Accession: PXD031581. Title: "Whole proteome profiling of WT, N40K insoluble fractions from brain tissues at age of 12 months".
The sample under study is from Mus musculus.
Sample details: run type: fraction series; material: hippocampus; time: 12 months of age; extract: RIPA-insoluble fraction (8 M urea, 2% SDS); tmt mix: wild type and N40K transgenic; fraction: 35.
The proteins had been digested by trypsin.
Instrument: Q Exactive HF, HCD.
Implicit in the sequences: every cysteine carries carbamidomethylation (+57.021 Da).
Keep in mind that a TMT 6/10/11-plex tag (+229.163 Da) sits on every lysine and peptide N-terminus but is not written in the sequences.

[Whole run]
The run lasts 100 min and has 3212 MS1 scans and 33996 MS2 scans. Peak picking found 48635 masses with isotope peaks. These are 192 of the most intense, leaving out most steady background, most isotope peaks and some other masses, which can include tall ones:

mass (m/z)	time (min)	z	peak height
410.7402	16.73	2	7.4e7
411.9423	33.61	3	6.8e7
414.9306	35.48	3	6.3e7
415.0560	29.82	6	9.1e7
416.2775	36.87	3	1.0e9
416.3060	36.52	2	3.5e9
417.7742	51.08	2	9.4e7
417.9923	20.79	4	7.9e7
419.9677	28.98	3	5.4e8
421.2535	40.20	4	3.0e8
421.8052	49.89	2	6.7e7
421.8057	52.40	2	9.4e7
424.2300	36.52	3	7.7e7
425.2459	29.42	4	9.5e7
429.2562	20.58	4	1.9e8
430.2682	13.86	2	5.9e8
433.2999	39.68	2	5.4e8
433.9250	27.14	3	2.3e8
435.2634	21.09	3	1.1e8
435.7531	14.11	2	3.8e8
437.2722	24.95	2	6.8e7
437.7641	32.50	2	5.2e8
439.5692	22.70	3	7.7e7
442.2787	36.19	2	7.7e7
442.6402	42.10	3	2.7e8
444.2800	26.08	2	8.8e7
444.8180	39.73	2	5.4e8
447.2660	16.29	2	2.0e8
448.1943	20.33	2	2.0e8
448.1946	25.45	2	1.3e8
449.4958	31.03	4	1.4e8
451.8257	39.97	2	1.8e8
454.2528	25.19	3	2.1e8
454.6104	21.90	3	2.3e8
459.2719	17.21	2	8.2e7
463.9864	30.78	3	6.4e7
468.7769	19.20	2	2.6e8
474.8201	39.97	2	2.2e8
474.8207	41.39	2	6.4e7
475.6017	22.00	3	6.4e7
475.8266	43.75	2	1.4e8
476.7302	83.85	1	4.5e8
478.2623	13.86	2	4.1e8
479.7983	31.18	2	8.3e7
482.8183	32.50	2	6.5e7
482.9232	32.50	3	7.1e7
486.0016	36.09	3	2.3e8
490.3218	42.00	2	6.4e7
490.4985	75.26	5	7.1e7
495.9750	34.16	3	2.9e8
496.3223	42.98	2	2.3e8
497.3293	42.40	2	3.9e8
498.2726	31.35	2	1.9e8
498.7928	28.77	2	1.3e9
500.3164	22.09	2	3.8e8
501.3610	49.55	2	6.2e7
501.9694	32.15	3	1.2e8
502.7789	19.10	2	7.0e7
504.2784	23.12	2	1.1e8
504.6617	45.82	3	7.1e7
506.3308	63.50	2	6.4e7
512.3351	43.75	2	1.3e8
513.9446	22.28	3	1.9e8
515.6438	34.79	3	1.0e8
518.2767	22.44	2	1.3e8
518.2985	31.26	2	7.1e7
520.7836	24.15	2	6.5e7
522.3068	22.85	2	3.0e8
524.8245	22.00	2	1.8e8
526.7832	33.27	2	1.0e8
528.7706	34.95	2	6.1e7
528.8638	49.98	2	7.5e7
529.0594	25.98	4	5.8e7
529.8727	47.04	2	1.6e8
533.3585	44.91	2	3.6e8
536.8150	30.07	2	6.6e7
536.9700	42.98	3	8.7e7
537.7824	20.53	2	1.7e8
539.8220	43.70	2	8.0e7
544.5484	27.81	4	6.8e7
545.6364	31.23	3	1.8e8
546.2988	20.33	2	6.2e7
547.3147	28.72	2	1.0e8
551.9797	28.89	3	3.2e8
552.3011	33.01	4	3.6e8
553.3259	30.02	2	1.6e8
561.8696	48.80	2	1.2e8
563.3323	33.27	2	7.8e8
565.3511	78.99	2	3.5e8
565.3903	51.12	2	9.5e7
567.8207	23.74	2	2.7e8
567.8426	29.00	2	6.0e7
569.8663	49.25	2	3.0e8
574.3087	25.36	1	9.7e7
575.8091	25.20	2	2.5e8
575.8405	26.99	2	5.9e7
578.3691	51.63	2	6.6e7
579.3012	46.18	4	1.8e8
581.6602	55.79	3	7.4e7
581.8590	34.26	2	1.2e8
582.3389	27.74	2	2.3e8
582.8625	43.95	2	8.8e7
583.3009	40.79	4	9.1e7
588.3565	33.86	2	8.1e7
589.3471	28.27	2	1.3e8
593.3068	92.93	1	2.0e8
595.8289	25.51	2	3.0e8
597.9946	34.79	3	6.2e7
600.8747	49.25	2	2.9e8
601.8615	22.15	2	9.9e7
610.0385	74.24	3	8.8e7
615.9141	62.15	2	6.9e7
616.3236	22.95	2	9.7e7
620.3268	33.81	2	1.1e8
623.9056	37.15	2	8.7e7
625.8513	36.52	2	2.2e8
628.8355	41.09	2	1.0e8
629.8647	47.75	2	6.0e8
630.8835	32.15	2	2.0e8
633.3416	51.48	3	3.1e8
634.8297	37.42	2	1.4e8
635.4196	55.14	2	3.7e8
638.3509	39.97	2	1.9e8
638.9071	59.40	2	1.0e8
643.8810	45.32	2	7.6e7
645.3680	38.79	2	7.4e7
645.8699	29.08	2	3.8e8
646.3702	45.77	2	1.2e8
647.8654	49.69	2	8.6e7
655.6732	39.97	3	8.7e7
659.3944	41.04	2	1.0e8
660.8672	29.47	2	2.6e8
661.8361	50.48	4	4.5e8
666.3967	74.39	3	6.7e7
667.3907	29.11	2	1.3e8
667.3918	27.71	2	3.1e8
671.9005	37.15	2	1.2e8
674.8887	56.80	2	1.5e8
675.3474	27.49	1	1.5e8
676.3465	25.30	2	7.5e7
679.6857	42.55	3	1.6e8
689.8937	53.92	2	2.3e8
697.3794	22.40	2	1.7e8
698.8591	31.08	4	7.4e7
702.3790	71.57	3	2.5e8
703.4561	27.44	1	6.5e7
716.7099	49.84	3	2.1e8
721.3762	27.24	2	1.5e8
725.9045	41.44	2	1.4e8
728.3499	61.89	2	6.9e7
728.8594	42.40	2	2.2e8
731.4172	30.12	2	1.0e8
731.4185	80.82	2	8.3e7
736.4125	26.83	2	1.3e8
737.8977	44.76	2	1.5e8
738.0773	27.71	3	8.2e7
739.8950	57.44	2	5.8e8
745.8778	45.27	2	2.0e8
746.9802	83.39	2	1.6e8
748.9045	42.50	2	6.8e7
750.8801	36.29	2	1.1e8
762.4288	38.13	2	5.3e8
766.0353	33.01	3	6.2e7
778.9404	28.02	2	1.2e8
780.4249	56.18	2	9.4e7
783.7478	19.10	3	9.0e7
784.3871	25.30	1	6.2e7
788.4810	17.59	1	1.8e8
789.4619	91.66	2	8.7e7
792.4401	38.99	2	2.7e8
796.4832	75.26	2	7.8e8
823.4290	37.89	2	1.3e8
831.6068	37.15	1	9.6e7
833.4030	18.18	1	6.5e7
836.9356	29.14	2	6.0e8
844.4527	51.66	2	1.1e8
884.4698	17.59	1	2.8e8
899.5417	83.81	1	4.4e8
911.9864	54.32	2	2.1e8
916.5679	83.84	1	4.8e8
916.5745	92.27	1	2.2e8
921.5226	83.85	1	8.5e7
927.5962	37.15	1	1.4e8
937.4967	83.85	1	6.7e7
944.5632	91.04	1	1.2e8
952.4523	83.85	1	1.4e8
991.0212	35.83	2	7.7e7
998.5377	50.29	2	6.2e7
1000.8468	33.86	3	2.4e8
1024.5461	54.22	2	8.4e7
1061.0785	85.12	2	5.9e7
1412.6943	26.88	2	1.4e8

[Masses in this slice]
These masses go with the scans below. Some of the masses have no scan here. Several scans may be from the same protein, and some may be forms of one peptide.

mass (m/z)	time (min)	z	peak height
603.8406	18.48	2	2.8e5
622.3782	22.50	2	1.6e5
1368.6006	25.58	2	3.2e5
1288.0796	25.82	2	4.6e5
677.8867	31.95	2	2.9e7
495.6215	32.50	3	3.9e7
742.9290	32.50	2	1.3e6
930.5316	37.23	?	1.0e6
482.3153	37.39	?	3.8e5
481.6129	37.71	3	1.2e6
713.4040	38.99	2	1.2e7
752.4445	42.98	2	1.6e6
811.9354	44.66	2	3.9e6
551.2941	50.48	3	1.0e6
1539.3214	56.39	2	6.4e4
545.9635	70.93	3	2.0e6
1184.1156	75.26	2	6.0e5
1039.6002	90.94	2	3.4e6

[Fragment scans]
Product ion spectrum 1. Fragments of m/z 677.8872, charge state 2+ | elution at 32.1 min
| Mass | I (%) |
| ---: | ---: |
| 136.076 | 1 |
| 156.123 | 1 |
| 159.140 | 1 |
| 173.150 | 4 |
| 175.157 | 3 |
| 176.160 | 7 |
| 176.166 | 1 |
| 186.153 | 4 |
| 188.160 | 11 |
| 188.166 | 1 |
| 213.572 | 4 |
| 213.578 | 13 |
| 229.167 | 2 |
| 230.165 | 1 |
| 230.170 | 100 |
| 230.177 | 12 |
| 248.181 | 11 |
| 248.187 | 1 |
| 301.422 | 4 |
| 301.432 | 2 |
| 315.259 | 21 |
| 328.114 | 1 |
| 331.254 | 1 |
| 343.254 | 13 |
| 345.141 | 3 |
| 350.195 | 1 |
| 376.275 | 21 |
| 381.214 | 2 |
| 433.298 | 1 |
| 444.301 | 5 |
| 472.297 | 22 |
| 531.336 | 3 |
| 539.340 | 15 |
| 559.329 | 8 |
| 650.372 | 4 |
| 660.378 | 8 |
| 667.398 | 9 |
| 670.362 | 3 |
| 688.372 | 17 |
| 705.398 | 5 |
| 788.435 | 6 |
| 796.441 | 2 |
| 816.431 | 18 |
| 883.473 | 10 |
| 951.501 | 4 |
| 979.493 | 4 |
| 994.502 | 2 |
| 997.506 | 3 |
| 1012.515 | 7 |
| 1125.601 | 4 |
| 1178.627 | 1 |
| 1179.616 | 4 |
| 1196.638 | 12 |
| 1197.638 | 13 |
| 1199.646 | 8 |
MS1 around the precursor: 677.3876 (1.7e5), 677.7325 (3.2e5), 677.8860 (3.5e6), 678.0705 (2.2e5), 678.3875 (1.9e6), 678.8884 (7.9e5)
Assignment: IESEQYK
Probability correct: 99%
Fragment matches: [(376.28, "y1+"), (539.34, "y2+"), (667.40, "y3+"), (796.44, "y4+"), (883.47, "y5+"), (1012.52, "y6+"), (343.25, "b1+"), (472.30, "b2+"), (559.33, "b3+"), (688.37, "b4+"), (816.43, "b5+"), (979.49, "b6+"), (650.37, "y3-NH3+"), (994.50, "y6-H2O+"), (670.36, "b4-H2O+"), (315.26, "a1+"), (444.30, "a2+"), (531.34, "a3+"), (660.38, "a4+"), (788.44, "a5+"), (951.50, "a6+"), (345.14, "internal SEQ"), (136.08, "Y immonium"), (230.17, "tag ion")]

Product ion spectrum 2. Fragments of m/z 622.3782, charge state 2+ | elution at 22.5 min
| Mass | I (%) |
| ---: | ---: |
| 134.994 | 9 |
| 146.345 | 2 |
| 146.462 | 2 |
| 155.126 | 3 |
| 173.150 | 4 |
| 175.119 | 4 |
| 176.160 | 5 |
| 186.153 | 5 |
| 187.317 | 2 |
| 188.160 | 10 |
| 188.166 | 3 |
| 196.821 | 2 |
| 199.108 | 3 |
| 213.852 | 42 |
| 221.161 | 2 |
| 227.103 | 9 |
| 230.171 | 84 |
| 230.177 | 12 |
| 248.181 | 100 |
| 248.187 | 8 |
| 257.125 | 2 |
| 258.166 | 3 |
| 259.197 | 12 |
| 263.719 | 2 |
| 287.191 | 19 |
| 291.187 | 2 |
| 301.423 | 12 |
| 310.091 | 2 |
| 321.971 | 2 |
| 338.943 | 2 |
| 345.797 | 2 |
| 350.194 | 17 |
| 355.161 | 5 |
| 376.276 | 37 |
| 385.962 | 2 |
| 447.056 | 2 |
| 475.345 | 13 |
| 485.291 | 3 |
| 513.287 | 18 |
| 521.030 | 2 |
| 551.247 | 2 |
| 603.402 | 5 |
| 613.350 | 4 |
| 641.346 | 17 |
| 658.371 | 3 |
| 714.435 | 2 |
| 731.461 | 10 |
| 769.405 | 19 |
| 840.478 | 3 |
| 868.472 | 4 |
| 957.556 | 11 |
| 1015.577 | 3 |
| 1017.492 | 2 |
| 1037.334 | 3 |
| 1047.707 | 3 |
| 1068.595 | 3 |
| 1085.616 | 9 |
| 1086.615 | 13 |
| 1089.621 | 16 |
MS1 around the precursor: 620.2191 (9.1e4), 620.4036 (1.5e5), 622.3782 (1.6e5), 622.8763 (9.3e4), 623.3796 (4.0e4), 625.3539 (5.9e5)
Assignment: GPEQQVK
Probability correct: 99%
Fragment matches: [(376.28, "y1+"), (475.35, "y2+"), (603.40, "y3+"), (731.46, "y4+"), (957.56, "y6+"), (287.19, "b1+"), (513.29, "b3+"), (641.35, "b4+"), (769.41, "b5+"), (868.47, "b6+"), (714.44, "y4-NH3+"), (259.20, "a1+"), (485.29, "a3+"), (613.35, "a4+"), (840.48, "a6+"), (355.16, "internal PEQ"), (230.17, "tag ion")]

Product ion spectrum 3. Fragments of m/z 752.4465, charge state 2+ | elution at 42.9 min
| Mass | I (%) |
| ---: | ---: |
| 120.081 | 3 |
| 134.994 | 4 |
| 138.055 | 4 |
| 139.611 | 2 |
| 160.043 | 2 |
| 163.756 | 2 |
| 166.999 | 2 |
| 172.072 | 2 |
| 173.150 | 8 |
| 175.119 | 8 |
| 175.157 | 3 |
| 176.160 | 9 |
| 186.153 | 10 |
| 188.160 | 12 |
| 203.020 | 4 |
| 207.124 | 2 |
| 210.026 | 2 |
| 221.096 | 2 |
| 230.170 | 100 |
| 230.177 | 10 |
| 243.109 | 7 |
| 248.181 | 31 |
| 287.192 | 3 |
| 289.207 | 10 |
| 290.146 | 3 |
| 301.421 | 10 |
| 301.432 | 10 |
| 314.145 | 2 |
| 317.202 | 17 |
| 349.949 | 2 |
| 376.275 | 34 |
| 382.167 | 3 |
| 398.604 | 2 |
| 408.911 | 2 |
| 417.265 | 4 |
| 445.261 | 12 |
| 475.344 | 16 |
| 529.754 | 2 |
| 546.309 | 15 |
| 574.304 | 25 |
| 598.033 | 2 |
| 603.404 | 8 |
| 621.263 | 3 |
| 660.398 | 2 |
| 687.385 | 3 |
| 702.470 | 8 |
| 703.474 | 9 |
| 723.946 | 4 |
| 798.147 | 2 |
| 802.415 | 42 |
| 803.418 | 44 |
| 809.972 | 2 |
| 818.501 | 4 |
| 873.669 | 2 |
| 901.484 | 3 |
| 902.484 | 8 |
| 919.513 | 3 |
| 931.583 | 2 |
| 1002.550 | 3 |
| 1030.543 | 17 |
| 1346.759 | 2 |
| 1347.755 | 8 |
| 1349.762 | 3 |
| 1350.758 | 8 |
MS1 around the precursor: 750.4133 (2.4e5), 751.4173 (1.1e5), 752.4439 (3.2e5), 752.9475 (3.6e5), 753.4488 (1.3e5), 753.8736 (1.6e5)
Assignment: SQELDVQVK
Probability correct: 99%
Fragment matches: [(376.28, "y1+"), (475.34, "y2+"), (603.40, "y3+"), (702.47, "y4+"), (317.20, "b1+"), (445.26, "b2+"), (574.30, "b3+"), (687.39, "b4+"), (802.42, "b5+"), (901.48, "b6+"), (289.21, "a1+"), (417.27, "a2+"), (546.31, "a3+"), (230.17, "tag ion")]

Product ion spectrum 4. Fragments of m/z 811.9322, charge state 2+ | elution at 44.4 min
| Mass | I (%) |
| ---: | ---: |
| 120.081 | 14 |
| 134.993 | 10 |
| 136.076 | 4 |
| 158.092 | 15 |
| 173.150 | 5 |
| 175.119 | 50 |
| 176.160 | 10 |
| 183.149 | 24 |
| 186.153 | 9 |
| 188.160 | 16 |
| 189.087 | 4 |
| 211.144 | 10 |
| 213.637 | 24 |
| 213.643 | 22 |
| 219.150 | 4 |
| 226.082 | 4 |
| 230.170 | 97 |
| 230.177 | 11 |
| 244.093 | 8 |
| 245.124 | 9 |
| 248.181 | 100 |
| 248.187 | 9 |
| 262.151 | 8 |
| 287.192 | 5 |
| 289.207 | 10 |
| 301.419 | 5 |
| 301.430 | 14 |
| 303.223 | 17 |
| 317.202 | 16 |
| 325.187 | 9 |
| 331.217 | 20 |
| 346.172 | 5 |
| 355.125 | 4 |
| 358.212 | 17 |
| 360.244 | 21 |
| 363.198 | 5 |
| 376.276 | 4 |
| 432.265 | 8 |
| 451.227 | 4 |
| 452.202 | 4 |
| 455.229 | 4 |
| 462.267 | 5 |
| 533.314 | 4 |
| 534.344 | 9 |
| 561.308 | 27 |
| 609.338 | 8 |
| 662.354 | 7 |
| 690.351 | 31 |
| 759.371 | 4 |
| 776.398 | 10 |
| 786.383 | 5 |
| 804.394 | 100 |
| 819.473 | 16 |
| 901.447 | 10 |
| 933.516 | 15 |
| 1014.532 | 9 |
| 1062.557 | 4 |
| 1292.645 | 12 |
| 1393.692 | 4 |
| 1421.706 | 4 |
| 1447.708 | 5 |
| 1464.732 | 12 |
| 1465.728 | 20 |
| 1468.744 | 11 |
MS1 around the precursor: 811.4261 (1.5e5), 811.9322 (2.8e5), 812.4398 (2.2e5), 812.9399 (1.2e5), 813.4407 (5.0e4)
Assignment: TTEENPIFVTSR
Probability correct: 99%
Fragment matches: [(175.12, "y1+"), (262.15, "y2+"), (363.20, "y3+"), (462.27, "y4+"), (609.34, "y5+"), (819.47, "y7+"), (933.52, "y8+"), (1062.56, "y9+"), (1292.65, "y11+"), (331.22, "b1+"), (432.27, "b2+"), (561.31, "b3+"), (690.35, "b4+"), (804.39, "b5+"), (901.45, "b6+"), (1014.53, "b7+"), (158.09, "y1-NH3+"), (245.12, "y2-NH3+"), (346.17, "y3-NH3+"), (786.38, "b5-H2O+"), (303.22, "a1+"), (533.31, "a3+"), (662.35, "a4+"), (776.40, "a5+"), (183.15, "internal PI-CO"), (189.09, "internal TS"), (211.14, "internal PI"), (226.08, "internal EN-H2O"), (244.09, "internal EN"), (325.19, "internal NPI"), (358.21, "internal PIF"), (120.08, "F immonium"), (230.17, "tag ion")]

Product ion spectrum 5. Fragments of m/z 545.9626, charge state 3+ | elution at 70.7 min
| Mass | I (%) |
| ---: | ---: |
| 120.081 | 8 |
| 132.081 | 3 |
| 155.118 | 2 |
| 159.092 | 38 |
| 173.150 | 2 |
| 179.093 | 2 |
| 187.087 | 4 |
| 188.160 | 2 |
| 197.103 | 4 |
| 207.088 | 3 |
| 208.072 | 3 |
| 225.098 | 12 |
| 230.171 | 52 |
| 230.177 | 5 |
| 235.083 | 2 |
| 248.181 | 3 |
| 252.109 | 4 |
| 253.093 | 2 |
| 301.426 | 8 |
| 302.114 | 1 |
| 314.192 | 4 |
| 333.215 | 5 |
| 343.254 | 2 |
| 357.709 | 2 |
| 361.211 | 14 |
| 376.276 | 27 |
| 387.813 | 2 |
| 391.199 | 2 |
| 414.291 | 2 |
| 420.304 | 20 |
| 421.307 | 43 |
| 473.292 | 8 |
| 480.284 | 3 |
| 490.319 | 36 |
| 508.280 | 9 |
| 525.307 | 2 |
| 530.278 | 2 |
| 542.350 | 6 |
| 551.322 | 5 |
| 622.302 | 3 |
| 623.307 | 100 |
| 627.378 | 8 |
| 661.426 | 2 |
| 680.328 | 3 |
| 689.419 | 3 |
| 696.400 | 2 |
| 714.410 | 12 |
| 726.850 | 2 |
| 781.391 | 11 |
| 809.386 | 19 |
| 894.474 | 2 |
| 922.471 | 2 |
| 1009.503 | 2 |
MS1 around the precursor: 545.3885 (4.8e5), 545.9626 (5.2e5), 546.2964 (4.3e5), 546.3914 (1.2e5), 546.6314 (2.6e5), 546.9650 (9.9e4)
Assignment: MFDWISHNK
Probability correct: 99%
Fragment matches: [(376.28, "y1+"), (490.32, "y2+"), (627.38, "y3+"), (314.19, "y3++"), (714.41, "y4+"), (357.71, "y4++"), (361.21, "b1+"), (508.28, "b2+"), (623.31, "b3+"), (809.39, "b4+"), (922.47, "b5+"), (1009.50, "b6+"), (473.29, "y2-NH3+"), (696.40, "y4-H2O+"), (333.22, "a1+"), (480.28, "a2+"), (781.39, "a4+"), (894.47, "a5+"), (197.10, "internal SH-CO"), (207.09, "internal SH-H2O"), (225.10, "internal SH"), (252.11, "internal HN"), (302.11, "internal DW"), (120.08, "F immonium"), (159.09, "W immonium"), (230.17, "tag ion")]

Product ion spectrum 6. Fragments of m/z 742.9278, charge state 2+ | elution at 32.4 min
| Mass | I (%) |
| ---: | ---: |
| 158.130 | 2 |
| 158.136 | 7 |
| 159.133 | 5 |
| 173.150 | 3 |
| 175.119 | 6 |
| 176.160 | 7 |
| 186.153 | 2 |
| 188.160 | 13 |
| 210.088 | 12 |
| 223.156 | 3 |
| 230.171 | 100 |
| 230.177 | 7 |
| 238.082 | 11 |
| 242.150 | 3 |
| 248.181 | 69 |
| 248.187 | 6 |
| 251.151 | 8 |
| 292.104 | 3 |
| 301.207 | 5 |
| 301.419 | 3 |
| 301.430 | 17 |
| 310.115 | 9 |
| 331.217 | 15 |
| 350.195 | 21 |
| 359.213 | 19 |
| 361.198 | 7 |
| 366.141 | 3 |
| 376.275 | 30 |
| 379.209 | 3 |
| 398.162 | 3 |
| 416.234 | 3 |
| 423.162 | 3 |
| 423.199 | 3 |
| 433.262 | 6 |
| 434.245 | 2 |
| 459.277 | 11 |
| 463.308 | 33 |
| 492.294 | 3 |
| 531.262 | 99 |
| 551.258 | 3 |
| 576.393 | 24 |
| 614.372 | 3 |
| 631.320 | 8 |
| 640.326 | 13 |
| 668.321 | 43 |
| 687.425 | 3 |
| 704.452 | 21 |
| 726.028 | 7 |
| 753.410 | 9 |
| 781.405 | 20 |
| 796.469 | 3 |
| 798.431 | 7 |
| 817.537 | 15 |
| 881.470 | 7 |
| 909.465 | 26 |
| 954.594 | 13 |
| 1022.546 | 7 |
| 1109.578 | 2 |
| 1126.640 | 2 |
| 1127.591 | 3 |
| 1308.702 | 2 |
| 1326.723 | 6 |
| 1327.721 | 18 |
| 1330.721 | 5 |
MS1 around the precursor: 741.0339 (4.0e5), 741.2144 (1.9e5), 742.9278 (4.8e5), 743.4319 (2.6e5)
Assignment: EGDHLQISK
Probability correct: 99%
Fragment matches: [(376.28, "y1+"), (463.31, "y2+"), (576.39, "y3+"), (704.45, "y4+"), (817.54, "y5+"), (954.59, "y6+"), (1126.64, "y8+"), (359.21, "b1+"), (416.23, "b2+"), (531.26, "b3+"), (668.32, "b4+"), (781.41, "b5+"), (909.47, "b6+"), (1022.55, "b7+"), (1109.58, "b8+"), (687.43, "y4-NH3+"), (331.22, "a1+"), (640.33, "a4+"), (753.41, "a5+"), (881.47, "a6+"), (223.16, "internal HL-CO"), (242.15, "internal LQ"), (251.15, "internal HL"), (310.12, "internal GDH"), (379.21, "internal HLQ"), (423.20, "internal GDHL"), (492.29, "internal HLQI"), (230.17, "tag ion")]

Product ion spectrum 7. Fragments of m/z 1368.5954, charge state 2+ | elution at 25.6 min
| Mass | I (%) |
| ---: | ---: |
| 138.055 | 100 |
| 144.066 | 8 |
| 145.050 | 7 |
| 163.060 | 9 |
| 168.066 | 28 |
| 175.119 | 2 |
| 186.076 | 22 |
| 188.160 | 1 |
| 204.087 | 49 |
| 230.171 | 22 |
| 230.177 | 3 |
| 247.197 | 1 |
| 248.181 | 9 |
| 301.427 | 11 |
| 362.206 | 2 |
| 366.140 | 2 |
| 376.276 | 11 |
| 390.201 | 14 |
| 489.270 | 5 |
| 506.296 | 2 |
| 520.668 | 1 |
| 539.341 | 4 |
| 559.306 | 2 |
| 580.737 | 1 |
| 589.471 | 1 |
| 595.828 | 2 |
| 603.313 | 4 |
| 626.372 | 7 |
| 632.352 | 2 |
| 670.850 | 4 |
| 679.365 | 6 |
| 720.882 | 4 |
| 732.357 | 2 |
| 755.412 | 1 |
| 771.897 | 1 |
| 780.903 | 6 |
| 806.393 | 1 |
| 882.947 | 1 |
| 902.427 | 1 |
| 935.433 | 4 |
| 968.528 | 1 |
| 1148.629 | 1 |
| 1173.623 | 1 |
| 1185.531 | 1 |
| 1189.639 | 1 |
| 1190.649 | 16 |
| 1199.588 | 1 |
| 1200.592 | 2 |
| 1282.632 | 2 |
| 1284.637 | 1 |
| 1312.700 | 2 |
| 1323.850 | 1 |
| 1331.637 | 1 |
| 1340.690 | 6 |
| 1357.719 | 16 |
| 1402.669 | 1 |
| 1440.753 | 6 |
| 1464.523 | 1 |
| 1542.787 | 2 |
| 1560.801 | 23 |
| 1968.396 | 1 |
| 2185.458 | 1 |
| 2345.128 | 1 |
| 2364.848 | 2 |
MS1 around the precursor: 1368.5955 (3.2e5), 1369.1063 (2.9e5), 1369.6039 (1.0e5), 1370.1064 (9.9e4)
Assignment: CVN(HexNAc2Hex6)ESYK
Probability correct: 90%
Fragment matches: [(376.28, "y1+"), (539.34, "y2+"), (626.37, "y3+"), (755.41, "y4+"), (968.53, "y6+"), (390.20, "b1+"), (489.27, "b2+"), (603.31, "b3+"), (732.36, "b4+"), (362.21, "a1+"), (138.06, "HexNAc fragment oxonium"), (144.07, "HexNAc fragment oxonium"), (168.07, "HexNAc-2H2O oxonium"), (186.08, "HexNAc-H2O oxonium"), (204.09, "HexNAc oxonium"), (366.14, "HexHexNAc oxonium"), (679.37, "Y0++"), (780.90, "Y1++"), (1357.72, "Y0+"), (1560.80, "Y1+"), (230.17, "tag ion")]

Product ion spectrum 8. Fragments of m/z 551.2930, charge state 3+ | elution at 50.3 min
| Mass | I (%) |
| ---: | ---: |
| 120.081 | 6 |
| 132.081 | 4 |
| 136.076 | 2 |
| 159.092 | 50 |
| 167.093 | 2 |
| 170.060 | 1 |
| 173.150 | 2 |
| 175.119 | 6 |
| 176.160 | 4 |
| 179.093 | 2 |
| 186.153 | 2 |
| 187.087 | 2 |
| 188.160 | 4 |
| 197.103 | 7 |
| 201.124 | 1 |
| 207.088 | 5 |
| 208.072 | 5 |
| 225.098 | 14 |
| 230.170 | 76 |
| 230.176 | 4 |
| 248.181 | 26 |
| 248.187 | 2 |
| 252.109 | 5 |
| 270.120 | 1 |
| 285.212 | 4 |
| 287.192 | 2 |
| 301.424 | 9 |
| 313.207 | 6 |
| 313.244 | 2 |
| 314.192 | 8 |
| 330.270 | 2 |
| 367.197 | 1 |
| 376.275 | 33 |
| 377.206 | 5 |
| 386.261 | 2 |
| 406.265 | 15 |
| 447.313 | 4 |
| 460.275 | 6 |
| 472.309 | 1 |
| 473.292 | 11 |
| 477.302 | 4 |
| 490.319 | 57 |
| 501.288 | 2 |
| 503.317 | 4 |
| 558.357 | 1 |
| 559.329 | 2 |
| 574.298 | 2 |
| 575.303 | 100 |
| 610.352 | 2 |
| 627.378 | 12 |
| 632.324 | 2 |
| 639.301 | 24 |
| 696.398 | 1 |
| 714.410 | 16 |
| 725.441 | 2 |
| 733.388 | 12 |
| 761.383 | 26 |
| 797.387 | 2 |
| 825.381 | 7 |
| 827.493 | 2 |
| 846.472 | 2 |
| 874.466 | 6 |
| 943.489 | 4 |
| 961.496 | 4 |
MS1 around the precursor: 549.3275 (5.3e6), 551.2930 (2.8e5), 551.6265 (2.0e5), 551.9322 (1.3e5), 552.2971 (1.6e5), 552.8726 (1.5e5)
Compared with scan 5, the neutral mass is about 15.99 Da heavier. Recurring here: scan 5's y1+, y2+, y3+, y3++ and y4+. Shifted by that mass: scan 5's b1+ to 377.21, b3+ to 639.30, b4+ to 825.38.
Assignment: M(ox)FDWISHNK
Probability correct: 99%
Fragment matches: [(376.28, "y1+"), (490.32, "y2+"), (627.38, "y3+"), (314.19, "y3++"), (714.41, "y4+"), (827.49, "y5+"), (377.21, "b1+"), (639.30, "b3+"), (825.38, "b4+"), (472.31, "y2-H2O+"), (473.29, "y2-NH3+"), (610.35, "y3-NH3+"), (696.40, "y4-H2O+"), (460.28, "b2-CH4SO+"), (575.30, "b3-CH4SO+"), (761.38, "b4-CH4SO+"), (874.47, "b5-CH4SO+"), (961.50, "b6-CH4SO+"), (797.39, "a4+"), (120.08, "F immonium"), (159.09, "W immonium"), (230.17, "tag ion")]

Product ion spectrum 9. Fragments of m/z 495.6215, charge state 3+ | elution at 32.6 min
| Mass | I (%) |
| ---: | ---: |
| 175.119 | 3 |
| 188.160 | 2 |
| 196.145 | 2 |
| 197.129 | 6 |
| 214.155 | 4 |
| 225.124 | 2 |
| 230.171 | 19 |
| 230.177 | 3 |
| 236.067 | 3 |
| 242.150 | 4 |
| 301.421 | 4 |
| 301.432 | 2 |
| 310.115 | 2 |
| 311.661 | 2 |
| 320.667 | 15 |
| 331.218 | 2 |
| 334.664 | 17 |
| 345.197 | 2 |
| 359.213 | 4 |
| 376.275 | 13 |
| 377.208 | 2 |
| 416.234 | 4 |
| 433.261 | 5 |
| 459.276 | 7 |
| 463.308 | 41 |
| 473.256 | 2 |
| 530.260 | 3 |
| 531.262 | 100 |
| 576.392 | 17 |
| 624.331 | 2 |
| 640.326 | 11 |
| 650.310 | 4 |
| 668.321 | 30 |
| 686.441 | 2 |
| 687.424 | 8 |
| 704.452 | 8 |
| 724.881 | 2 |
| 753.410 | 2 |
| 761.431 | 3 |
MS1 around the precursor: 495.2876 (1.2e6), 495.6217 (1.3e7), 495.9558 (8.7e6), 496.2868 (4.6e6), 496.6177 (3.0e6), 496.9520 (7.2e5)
Same neutral mass as scan 6, in a different charge state and at about the same time. The peaks in common include scan 6's b1+, b2+, b3+, b4+, y1+, y2+, y3+ and y4+.
Assignment: EGDHLQISK
Probability correct: 99%
Fragment matches: [(376.28, "y1+"), (463.31, "y2+"), (576.39, "y3+"), (704.45, "y4+"), (359.21, "b1+"), (416.23, "b2+"), (531.26, "b3+"), (668.32, "b4+"), (334.66, "b4++"), (686.44, "y4-H2O+"), (687.42, "y4-NH3+"), (650.31, "b4-H2O+"), (331.22, "a1+"), (640.33, "a4+"), (214.16, "internal LQ-CO"), (242.15, "internal LQ"), (310.12, "internal GDH"), (230.17, "tag ion")]

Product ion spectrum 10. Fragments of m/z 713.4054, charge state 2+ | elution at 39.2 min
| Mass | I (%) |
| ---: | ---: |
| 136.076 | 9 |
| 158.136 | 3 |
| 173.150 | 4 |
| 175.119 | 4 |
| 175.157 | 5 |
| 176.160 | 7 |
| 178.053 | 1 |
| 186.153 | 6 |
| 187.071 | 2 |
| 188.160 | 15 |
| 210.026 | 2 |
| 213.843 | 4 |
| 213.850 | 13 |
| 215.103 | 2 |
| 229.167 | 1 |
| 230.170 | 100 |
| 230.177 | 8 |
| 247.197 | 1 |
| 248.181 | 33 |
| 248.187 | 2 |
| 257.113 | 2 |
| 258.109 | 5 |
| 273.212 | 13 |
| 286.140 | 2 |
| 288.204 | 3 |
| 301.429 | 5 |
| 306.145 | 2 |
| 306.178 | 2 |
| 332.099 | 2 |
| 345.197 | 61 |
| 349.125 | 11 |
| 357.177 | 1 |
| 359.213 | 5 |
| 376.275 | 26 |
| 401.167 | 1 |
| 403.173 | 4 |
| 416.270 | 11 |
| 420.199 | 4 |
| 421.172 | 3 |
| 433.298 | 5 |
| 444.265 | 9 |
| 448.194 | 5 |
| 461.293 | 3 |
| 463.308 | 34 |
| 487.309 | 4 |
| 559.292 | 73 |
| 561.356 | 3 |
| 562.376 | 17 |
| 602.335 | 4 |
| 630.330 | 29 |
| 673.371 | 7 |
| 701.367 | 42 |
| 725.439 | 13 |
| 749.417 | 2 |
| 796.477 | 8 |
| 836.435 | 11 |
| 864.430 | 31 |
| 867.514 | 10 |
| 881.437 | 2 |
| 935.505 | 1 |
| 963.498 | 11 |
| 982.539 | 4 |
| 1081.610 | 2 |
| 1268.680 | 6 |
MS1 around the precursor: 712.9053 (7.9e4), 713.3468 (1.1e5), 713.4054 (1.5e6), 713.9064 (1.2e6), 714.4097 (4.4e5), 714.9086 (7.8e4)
Assignment: DVDAAYVSK
Probability correct: 99%
Fragment matches: [(376.28, "y1+"), (463.31, "y2+"), (562.38, "y3+"), (725.44, "y4+"), (796.48, "y5+"), (867.51, "y6+"), (982.54, "y7+"), (1081.61, "y8+"), (345.20, "b1+"), (444.27, "b2+"), (559.29, "b3+"), (630.33, "b4+"), (701.37, "b5+"), (864.43, "b6+"), (963.50, "b7+"), (416.27, "a2+"), (602.34, "a4+"), (673.37, "a5+"), (836.44, "a6+"), (935.51, "a7+"), (187.07, "internal DA"), (215.10, "internal VD"), (258.11, "internal DAA"), (286.14, "internal VDA"), (306.15, "internal AAY"), (357.18, "internal VDAA"), (421.17, "internal DAAY"), (136.08, "Y immonium"), (230.17, "tag ion")]

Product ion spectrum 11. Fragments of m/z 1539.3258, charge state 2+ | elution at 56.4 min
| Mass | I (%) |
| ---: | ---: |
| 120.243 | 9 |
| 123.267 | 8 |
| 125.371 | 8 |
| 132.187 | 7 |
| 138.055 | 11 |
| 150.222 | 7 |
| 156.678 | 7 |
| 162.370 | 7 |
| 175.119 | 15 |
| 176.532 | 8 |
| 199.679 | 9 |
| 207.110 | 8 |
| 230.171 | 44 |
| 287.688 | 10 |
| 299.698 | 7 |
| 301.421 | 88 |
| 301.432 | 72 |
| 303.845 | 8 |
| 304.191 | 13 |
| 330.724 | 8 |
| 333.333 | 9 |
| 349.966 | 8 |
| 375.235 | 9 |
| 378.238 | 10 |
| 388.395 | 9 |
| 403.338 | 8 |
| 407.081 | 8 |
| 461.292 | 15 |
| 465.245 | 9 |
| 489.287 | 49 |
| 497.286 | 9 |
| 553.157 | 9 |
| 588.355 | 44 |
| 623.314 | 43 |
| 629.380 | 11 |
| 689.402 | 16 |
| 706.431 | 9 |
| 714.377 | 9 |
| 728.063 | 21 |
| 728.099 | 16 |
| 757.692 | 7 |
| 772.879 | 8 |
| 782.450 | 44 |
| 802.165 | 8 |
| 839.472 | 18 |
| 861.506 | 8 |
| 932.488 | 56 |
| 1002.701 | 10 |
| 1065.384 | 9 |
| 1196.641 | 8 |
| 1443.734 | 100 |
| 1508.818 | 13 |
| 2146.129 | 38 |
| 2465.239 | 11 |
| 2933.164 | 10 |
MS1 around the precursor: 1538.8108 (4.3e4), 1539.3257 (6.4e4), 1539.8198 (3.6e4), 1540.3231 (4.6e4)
Assignment: TGTVTQDPVQANQPLTQ(deam)QTPNPGVSLR
Probability correct: 25%
Other possibilities: TGTVTQDPVQANQPLTQQ(deam)TPNPGVSLR 25%; TGTVTQDPVQANQPLTQQTPNPGVSLR picked at isotope +1 15%; TGTVTQDPVQAN(deam)QPLTQQTPNPGVSLR 15%
Either deamidation, or the instrument picked a heavier isotope.
Fragment matches (top candidate): [(175.12, "y1+"), (375.24, "y3+"), (839.47, "y8+"), (1508.82, "y14+"), (2146.13, "y20+"), (489.29, "b3+"), (588.36, "b4+"), (689.40, "b5+"), (932.49, "b7+"), (461.29, "a3+"), (465.25, "internal PNPGV"), (230.17, "tag ion")]

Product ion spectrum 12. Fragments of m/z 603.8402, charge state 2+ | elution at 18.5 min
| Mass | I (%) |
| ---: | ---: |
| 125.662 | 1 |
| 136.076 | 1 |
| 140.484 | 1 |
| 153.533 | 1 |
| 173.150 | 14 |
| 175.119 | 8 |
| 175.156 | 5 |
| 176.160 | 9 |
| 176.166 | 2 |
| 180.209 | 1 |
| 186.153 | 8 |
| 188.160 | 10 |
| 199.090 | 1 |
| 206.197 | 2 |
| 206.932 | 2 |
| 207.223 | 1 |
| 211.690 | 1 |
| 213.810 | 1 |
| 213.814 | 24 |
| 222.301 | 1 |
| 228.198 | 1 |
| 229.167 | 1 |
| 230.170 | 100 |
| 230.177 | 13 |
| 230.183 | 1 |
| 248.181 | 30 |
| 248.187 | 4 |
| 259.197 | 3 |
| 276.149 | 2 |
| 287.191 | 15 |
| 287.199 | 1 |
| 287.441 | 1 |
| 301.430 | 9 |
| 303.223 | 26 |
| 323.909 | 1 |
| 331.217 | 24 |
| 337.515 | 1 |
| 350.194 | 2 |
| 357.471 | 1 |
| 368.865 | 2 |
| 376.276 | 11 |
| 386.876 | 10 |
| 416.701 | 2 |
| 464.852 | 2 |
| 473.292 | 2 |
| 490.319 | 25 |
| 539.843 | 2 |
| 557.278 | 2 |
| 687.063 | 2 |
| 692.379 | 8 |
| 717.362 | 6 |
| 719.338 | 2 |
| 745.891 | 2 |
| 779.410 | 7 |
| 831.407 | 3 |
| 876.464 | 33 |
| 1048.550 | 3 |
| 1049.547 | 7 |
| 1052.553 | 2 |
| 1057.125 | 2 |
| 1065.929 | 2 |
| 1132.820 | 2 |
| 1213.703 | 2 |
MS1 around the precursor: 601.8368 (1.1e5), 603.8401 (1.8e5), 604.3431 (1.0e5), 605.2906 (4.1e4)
Assignment: TPSSDNK
Probability correct: 80%
Fragment matches: [(376.28, "y1+"), (490.32, "y2+"), (692.38, "y4+"), (779.41, "y5+"), (876.46, "y6+"), (331.22, "b1+"), (717.36, "b5+"), (831.41, "b6+"), (473.29, "y2-NH3+"), (303.22, "a1+"), (230.17, "tag ion")]

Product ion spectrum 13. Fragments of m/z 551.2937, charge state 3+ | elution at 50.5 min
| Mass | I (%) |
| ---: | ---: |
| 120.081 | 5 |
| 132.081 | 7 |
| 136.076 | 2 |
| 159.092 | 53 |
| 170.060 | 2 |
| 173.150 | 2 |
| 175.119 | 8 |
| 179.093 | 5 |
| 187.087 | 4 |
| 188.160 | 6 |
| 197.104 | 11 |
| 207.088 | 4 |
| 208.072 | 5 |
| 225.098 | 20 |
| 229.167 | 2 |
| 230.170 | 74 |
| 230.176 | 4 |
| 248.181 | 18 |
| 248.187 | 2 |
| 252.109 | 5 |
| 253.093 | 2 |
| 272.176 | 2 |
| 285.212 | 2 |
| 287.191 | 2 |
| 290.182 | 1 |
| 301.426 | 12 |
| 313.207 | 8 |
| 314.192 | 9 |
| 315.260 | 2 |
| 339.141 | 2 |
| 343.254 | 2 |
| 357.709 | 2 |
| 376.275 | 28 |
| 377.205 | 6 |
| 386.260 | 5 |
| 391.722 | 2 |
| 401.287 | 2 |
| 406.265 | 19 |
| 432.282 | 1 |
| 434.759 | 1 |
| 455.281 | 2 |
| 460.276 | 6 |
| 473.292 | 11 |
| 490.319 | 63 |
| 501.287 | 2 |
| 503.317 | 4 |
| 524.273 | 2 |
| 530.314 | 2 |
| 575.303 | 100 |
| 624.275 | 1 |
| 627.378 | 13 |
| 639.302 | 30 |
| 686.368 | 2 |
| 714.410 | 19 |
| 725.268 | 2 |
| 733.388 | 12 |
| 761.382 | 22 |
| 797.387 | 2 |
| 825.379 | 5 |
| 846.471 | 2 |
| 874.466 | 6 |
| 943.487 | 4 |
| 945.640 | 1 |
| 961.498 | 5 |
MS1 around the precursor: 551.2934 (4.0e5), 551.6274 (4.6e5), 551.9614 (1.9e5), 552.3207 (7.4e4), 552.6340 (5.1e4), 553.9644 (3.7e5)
Same precursor as scan 8 and at about the same time. Recurring here: scan 8's b1+, b3+, b4+, y1+, y2+, y3+, y3++ and y4+.
Assignment: M(ox)FDWISHNK
Probability correct: 99%
Fragment matches: [(376.28, "y1+"), (490.32, "y2+"), (627.38, "y3+"), (314.19, "y3++"), (714.41, "y4+"), (357.71, "y4++"), (377.21, "b1+"), (524.27, "b2+"), (639.30, "b3+"), (825.38, "b4+"), (473.29, "y2-NH3+"), (460.28, "b2-CH4SO+"), (575.30, "b3-CH4SO+"), (761.38, "b4-CH4SO+"), (874.47, "b5-CH4SO+"), (961.50, "b6-CH4SO+"), (797.39, "a4+"), (339.14, "internal SHN"), (120.08, "F immonium"), (159.09, "W immonium"), (230.17, "tag ion")]

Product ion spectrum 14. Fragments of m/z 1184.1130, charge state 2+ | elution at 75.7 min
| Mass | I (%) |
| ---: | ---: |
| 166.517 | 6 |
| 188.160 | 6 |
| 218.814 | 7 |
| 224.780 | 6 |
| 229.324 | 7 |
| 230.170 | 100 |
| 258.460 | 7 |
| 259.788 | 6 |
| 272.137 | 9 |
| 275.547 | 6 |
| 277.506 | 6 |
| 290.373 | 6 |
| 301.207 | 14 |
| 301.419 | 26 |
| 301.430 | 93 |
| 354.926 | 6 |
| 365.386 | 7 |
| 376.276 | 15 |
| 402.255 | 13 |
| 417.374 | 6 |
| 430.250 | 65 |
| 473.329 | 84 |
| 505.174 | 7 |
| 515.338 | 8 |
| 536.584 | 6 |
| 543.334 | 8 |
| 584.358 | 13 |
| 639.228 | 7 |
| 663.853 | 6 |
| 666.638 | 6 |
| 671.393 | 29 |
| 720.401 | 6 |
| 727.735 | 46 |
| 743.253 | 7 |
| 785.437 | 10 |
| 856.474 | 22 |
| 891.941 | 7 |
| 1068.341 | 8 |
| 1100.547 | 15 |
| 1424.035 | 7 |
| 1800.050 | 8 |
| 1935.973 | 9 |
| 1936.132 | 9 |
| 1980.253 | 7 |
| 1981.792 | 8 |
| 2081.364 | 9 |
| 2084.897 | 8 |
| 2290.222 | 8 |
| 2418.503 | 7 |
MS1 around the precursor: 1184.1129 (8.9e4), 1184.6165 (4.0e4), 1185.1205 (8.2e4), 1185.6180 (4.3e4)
Assignment: AEIQNAEDYNEIFQPK
Probability correct: 99%
Fragment matches: [(376.28, "y1+"), (473.33, "y2+"), (301.21, "b1+"), (430.25, "b2+"), (543.33, "b3+"), (671.39, "b4+"), (785.44, "b5+"), (856.47, "b6+"), (1100.55, "b8+"), (584.36, "y3-NH3+"), (402.26, "a2+"), (515.34, "a3+"), (230.17, "tag ion")]

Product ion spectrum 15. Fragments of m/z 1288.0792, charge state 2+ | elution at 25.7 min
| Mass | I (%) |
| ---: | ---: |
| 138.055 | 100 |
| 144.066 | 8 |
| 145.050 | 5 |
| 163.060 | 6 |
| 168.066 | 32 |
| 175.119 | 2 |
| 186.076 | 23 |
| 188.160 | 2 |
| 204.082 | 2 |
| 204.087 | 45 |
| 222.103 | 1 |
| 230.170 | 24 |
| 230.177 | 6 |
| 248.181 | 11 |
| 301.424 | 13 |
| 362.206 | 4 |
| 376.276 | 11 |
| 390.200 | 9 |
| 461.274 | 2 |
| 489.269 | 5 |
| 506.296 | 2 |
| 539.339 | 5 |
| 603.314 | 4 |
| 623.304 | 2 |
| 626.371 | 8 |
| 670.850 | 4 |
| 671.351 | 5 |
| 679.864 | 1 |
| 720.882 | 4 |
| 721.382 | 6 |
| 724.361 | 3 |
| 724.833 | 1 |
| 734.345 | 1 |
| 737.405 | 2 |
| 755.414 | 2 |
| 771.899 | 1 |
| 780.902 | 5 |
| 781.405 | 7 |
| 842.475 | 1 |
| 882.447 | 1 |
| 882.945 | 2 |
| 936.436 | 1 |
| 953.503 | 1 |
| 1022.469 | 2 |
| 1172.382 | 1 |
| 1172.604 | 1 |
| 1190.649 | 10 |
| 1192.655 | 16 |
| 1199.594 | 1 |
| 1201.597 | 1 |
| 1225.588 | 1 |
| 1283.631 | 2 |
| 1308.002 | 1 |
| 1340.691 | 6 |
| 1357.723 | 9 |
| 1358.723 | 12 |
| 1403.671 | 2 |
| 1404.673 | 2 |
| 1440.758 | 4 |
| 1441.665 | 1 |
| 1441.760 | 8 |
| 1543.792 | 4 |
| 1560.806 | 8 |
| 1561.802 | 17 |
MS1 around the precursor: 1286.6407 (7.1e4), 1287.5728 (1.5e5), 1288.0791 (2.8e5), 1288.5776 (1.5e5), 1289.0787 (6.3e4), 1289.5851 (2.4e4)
Assignment: CVN(HexNAc2Hex5)ESYK picked at isotope +1
Probability correct: 90%
Fragment matches: [(376.28, "y1+"), (539.34, "y2+"), (626.37, "y3+"), (755.41, "y4+"), (390.20, "b1+"), (489.27, "b2+"), (603.31, "b3+"), (737.41, "y4-H2O+"), (362.21, "a1+"), (461.27, "a2+"), (138.06, "HexNAc fragment oxonium"), (144.07, "HexNAc fragment oxonium"), (168.07, "HexNAc-2H2O oxonium"), (186.08, "HexNAc-H2O oxonium"), (204.09, "HexNAc oxonium"), (780.90, "Y1++"), (882.45, "Y2++"), (1357.72, "Y0+"), (1560.81, "Y1+"), (230.17, "tag ion"), (781.41, "Y1++ 13C"), (882.95, "Y2++ 13C"), (1358.72, "Y0+ 13C"), (1561.80, "Y1+ 13C")]

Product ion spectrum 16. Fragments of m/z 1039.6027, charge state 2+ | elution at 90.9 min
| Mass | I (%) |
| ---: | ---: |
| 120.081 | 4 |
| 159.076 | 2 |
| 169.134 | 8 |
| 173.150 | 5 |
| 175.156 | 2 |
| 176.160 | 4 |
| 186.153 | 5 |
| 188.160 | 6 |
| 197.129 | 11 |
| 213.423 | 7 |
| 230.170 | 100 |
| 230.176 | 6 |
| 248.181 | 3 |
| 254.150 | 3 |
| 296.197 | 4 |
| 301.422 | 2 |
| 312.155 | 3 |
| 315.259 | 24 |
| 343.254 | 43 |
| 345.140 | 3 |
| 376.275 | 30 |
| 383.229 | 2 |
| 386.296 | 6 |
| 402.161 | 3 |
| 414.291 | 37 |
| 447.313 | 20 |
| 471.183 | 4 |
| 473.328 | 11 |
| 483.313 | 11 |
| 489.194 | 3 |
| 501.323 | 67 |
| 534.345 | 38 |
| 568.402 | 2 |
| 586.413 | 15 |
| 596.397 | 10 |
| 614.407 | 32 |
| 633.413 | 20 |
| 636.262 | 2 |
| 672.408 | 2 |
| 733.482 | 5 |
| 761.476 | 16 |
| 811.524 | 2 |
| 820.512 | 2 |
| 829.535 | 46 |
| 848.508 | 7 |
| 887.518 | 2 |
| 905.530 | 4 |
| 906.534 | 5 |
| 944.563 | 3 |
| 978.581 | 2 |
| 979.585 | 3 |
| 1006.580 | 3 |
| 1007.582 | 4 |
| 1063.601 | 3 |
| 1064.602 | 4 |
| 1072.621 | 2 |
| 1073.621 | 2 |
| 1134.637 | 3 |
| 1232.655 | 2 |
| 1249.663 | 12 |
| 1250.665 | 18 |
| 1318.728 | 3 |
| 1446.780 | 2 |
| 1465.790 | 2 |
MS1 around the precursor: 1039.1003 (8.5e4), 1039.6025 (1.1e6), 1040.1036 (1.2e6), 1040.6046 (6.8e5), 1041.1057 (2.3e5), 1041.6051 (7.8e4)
Assignment: LASIFSGTGADPVVSAK
Probability correct: 99%
Fragment matches: [(376.28, "y1+"), (447.31, "y2+"), (534.35, "y3+"), (633.41, "y4+"), (829.54, "y6+"), (944.56, "y7+"), (1072.62, "y9+"), (343.25, "b1+"), (414.29, "b2+"), (501.32, "b3+"), (614.41, "b4+"), (761.48, "b5+"), (848.51, "b6+"), (905.53, "b7+"), (1006.58, "b8+"), (1063.60, "b9+"), (1134.64, "b10+"), (1249.66, "b11+"), (811.52, "y6-H2O+"), (1446.78, "y13-H2O+"), (483.31, "b3-H2O+"), (596.40, "b4-H2O+"), (887.52, "b7-H2O+"), (315.26, "a1+"), (386.30, "a2+"), (473.33, "a3+"), (586.41, "a4+"), (733.48, "a5+"), (820.51, "a6+"), (978.58, "a8+"), (159.08, "internal AS"), (169.13, "internal PV-CO"), (197.13, "internal PV"), (296.20, "internal PVV"), (312.16, "internal DPV"), (345.14, "internal TGAD"), (383.23, "internal PVVS"), (120.08, "F immonium"), (230.17, "tag ion"), (906.53, "b7+ 13C"), (1007.58, "b8+ 13C"), (1064.60, "b9+ 13C"), (1073.62, "y9+ 13C")]

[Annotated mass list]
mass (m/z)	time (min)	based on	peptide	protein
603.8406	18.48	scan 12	TPSSDNK (uncertain)	Kalrn, if the peptide is right
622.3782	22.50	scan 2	GPEQQVK	Kalrn
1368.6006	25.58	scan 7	CVN(HexNAc2Hex6)ESYK	Ppt1
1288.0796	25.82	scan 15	CVN(HexNAc2Hex5)ESYK picked at isotope +1	Ppt1
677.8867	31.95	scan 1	IESEQYK	Agap2
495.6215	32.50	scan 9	EGDHLQISK	Ppt1
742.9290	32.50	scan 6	EGDHLQISK	Ppt1
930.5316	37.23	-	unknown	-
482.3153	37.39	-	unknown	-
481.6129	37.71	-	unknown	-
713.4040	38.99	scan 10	DVDAAYVSK	-
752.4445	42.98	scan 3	SQELDVQVK	Esyt1
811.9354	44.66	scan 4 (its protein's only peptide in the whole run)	TTEENPIFVTSR	Tbk1 (rests on one peptide)
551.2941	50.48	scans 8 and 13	M(ox)FDWISHNK	Kalrn
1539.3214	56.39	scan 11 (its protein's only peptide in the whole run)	TGTVTQDPVQANQPLTQ(deam)QTPNPGVSLR (only a guess)	Katnb1, if the peptide is right (rests on one peptide)
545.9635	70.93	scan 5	MFDWISHNK	Kalrn
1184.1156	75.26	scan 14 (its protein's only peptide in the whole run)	AEIQNAEDYNEIFQPK	Katnb1 (rests on one peptide)
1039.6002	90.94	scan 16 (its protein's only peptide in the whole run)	LASIFSGTGADPVVSAK	Gfra2 (rests on one peptide)

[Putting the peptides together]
- Scans 2, 5, 8 and 13: 2 peptides of Kalirin (Kalrn, A2CG49). These scans cover residues 304-312 and 1069-1075 of its 2964 residues. Scan 12 may belong here too.
- Scans 6, 7, 9 and 15: 2 peptides of Palmitoyl-protein thioesterase 1 (Ppt1, O88531). These scans cover residues 210-216 and 286-294 of its 306 residues.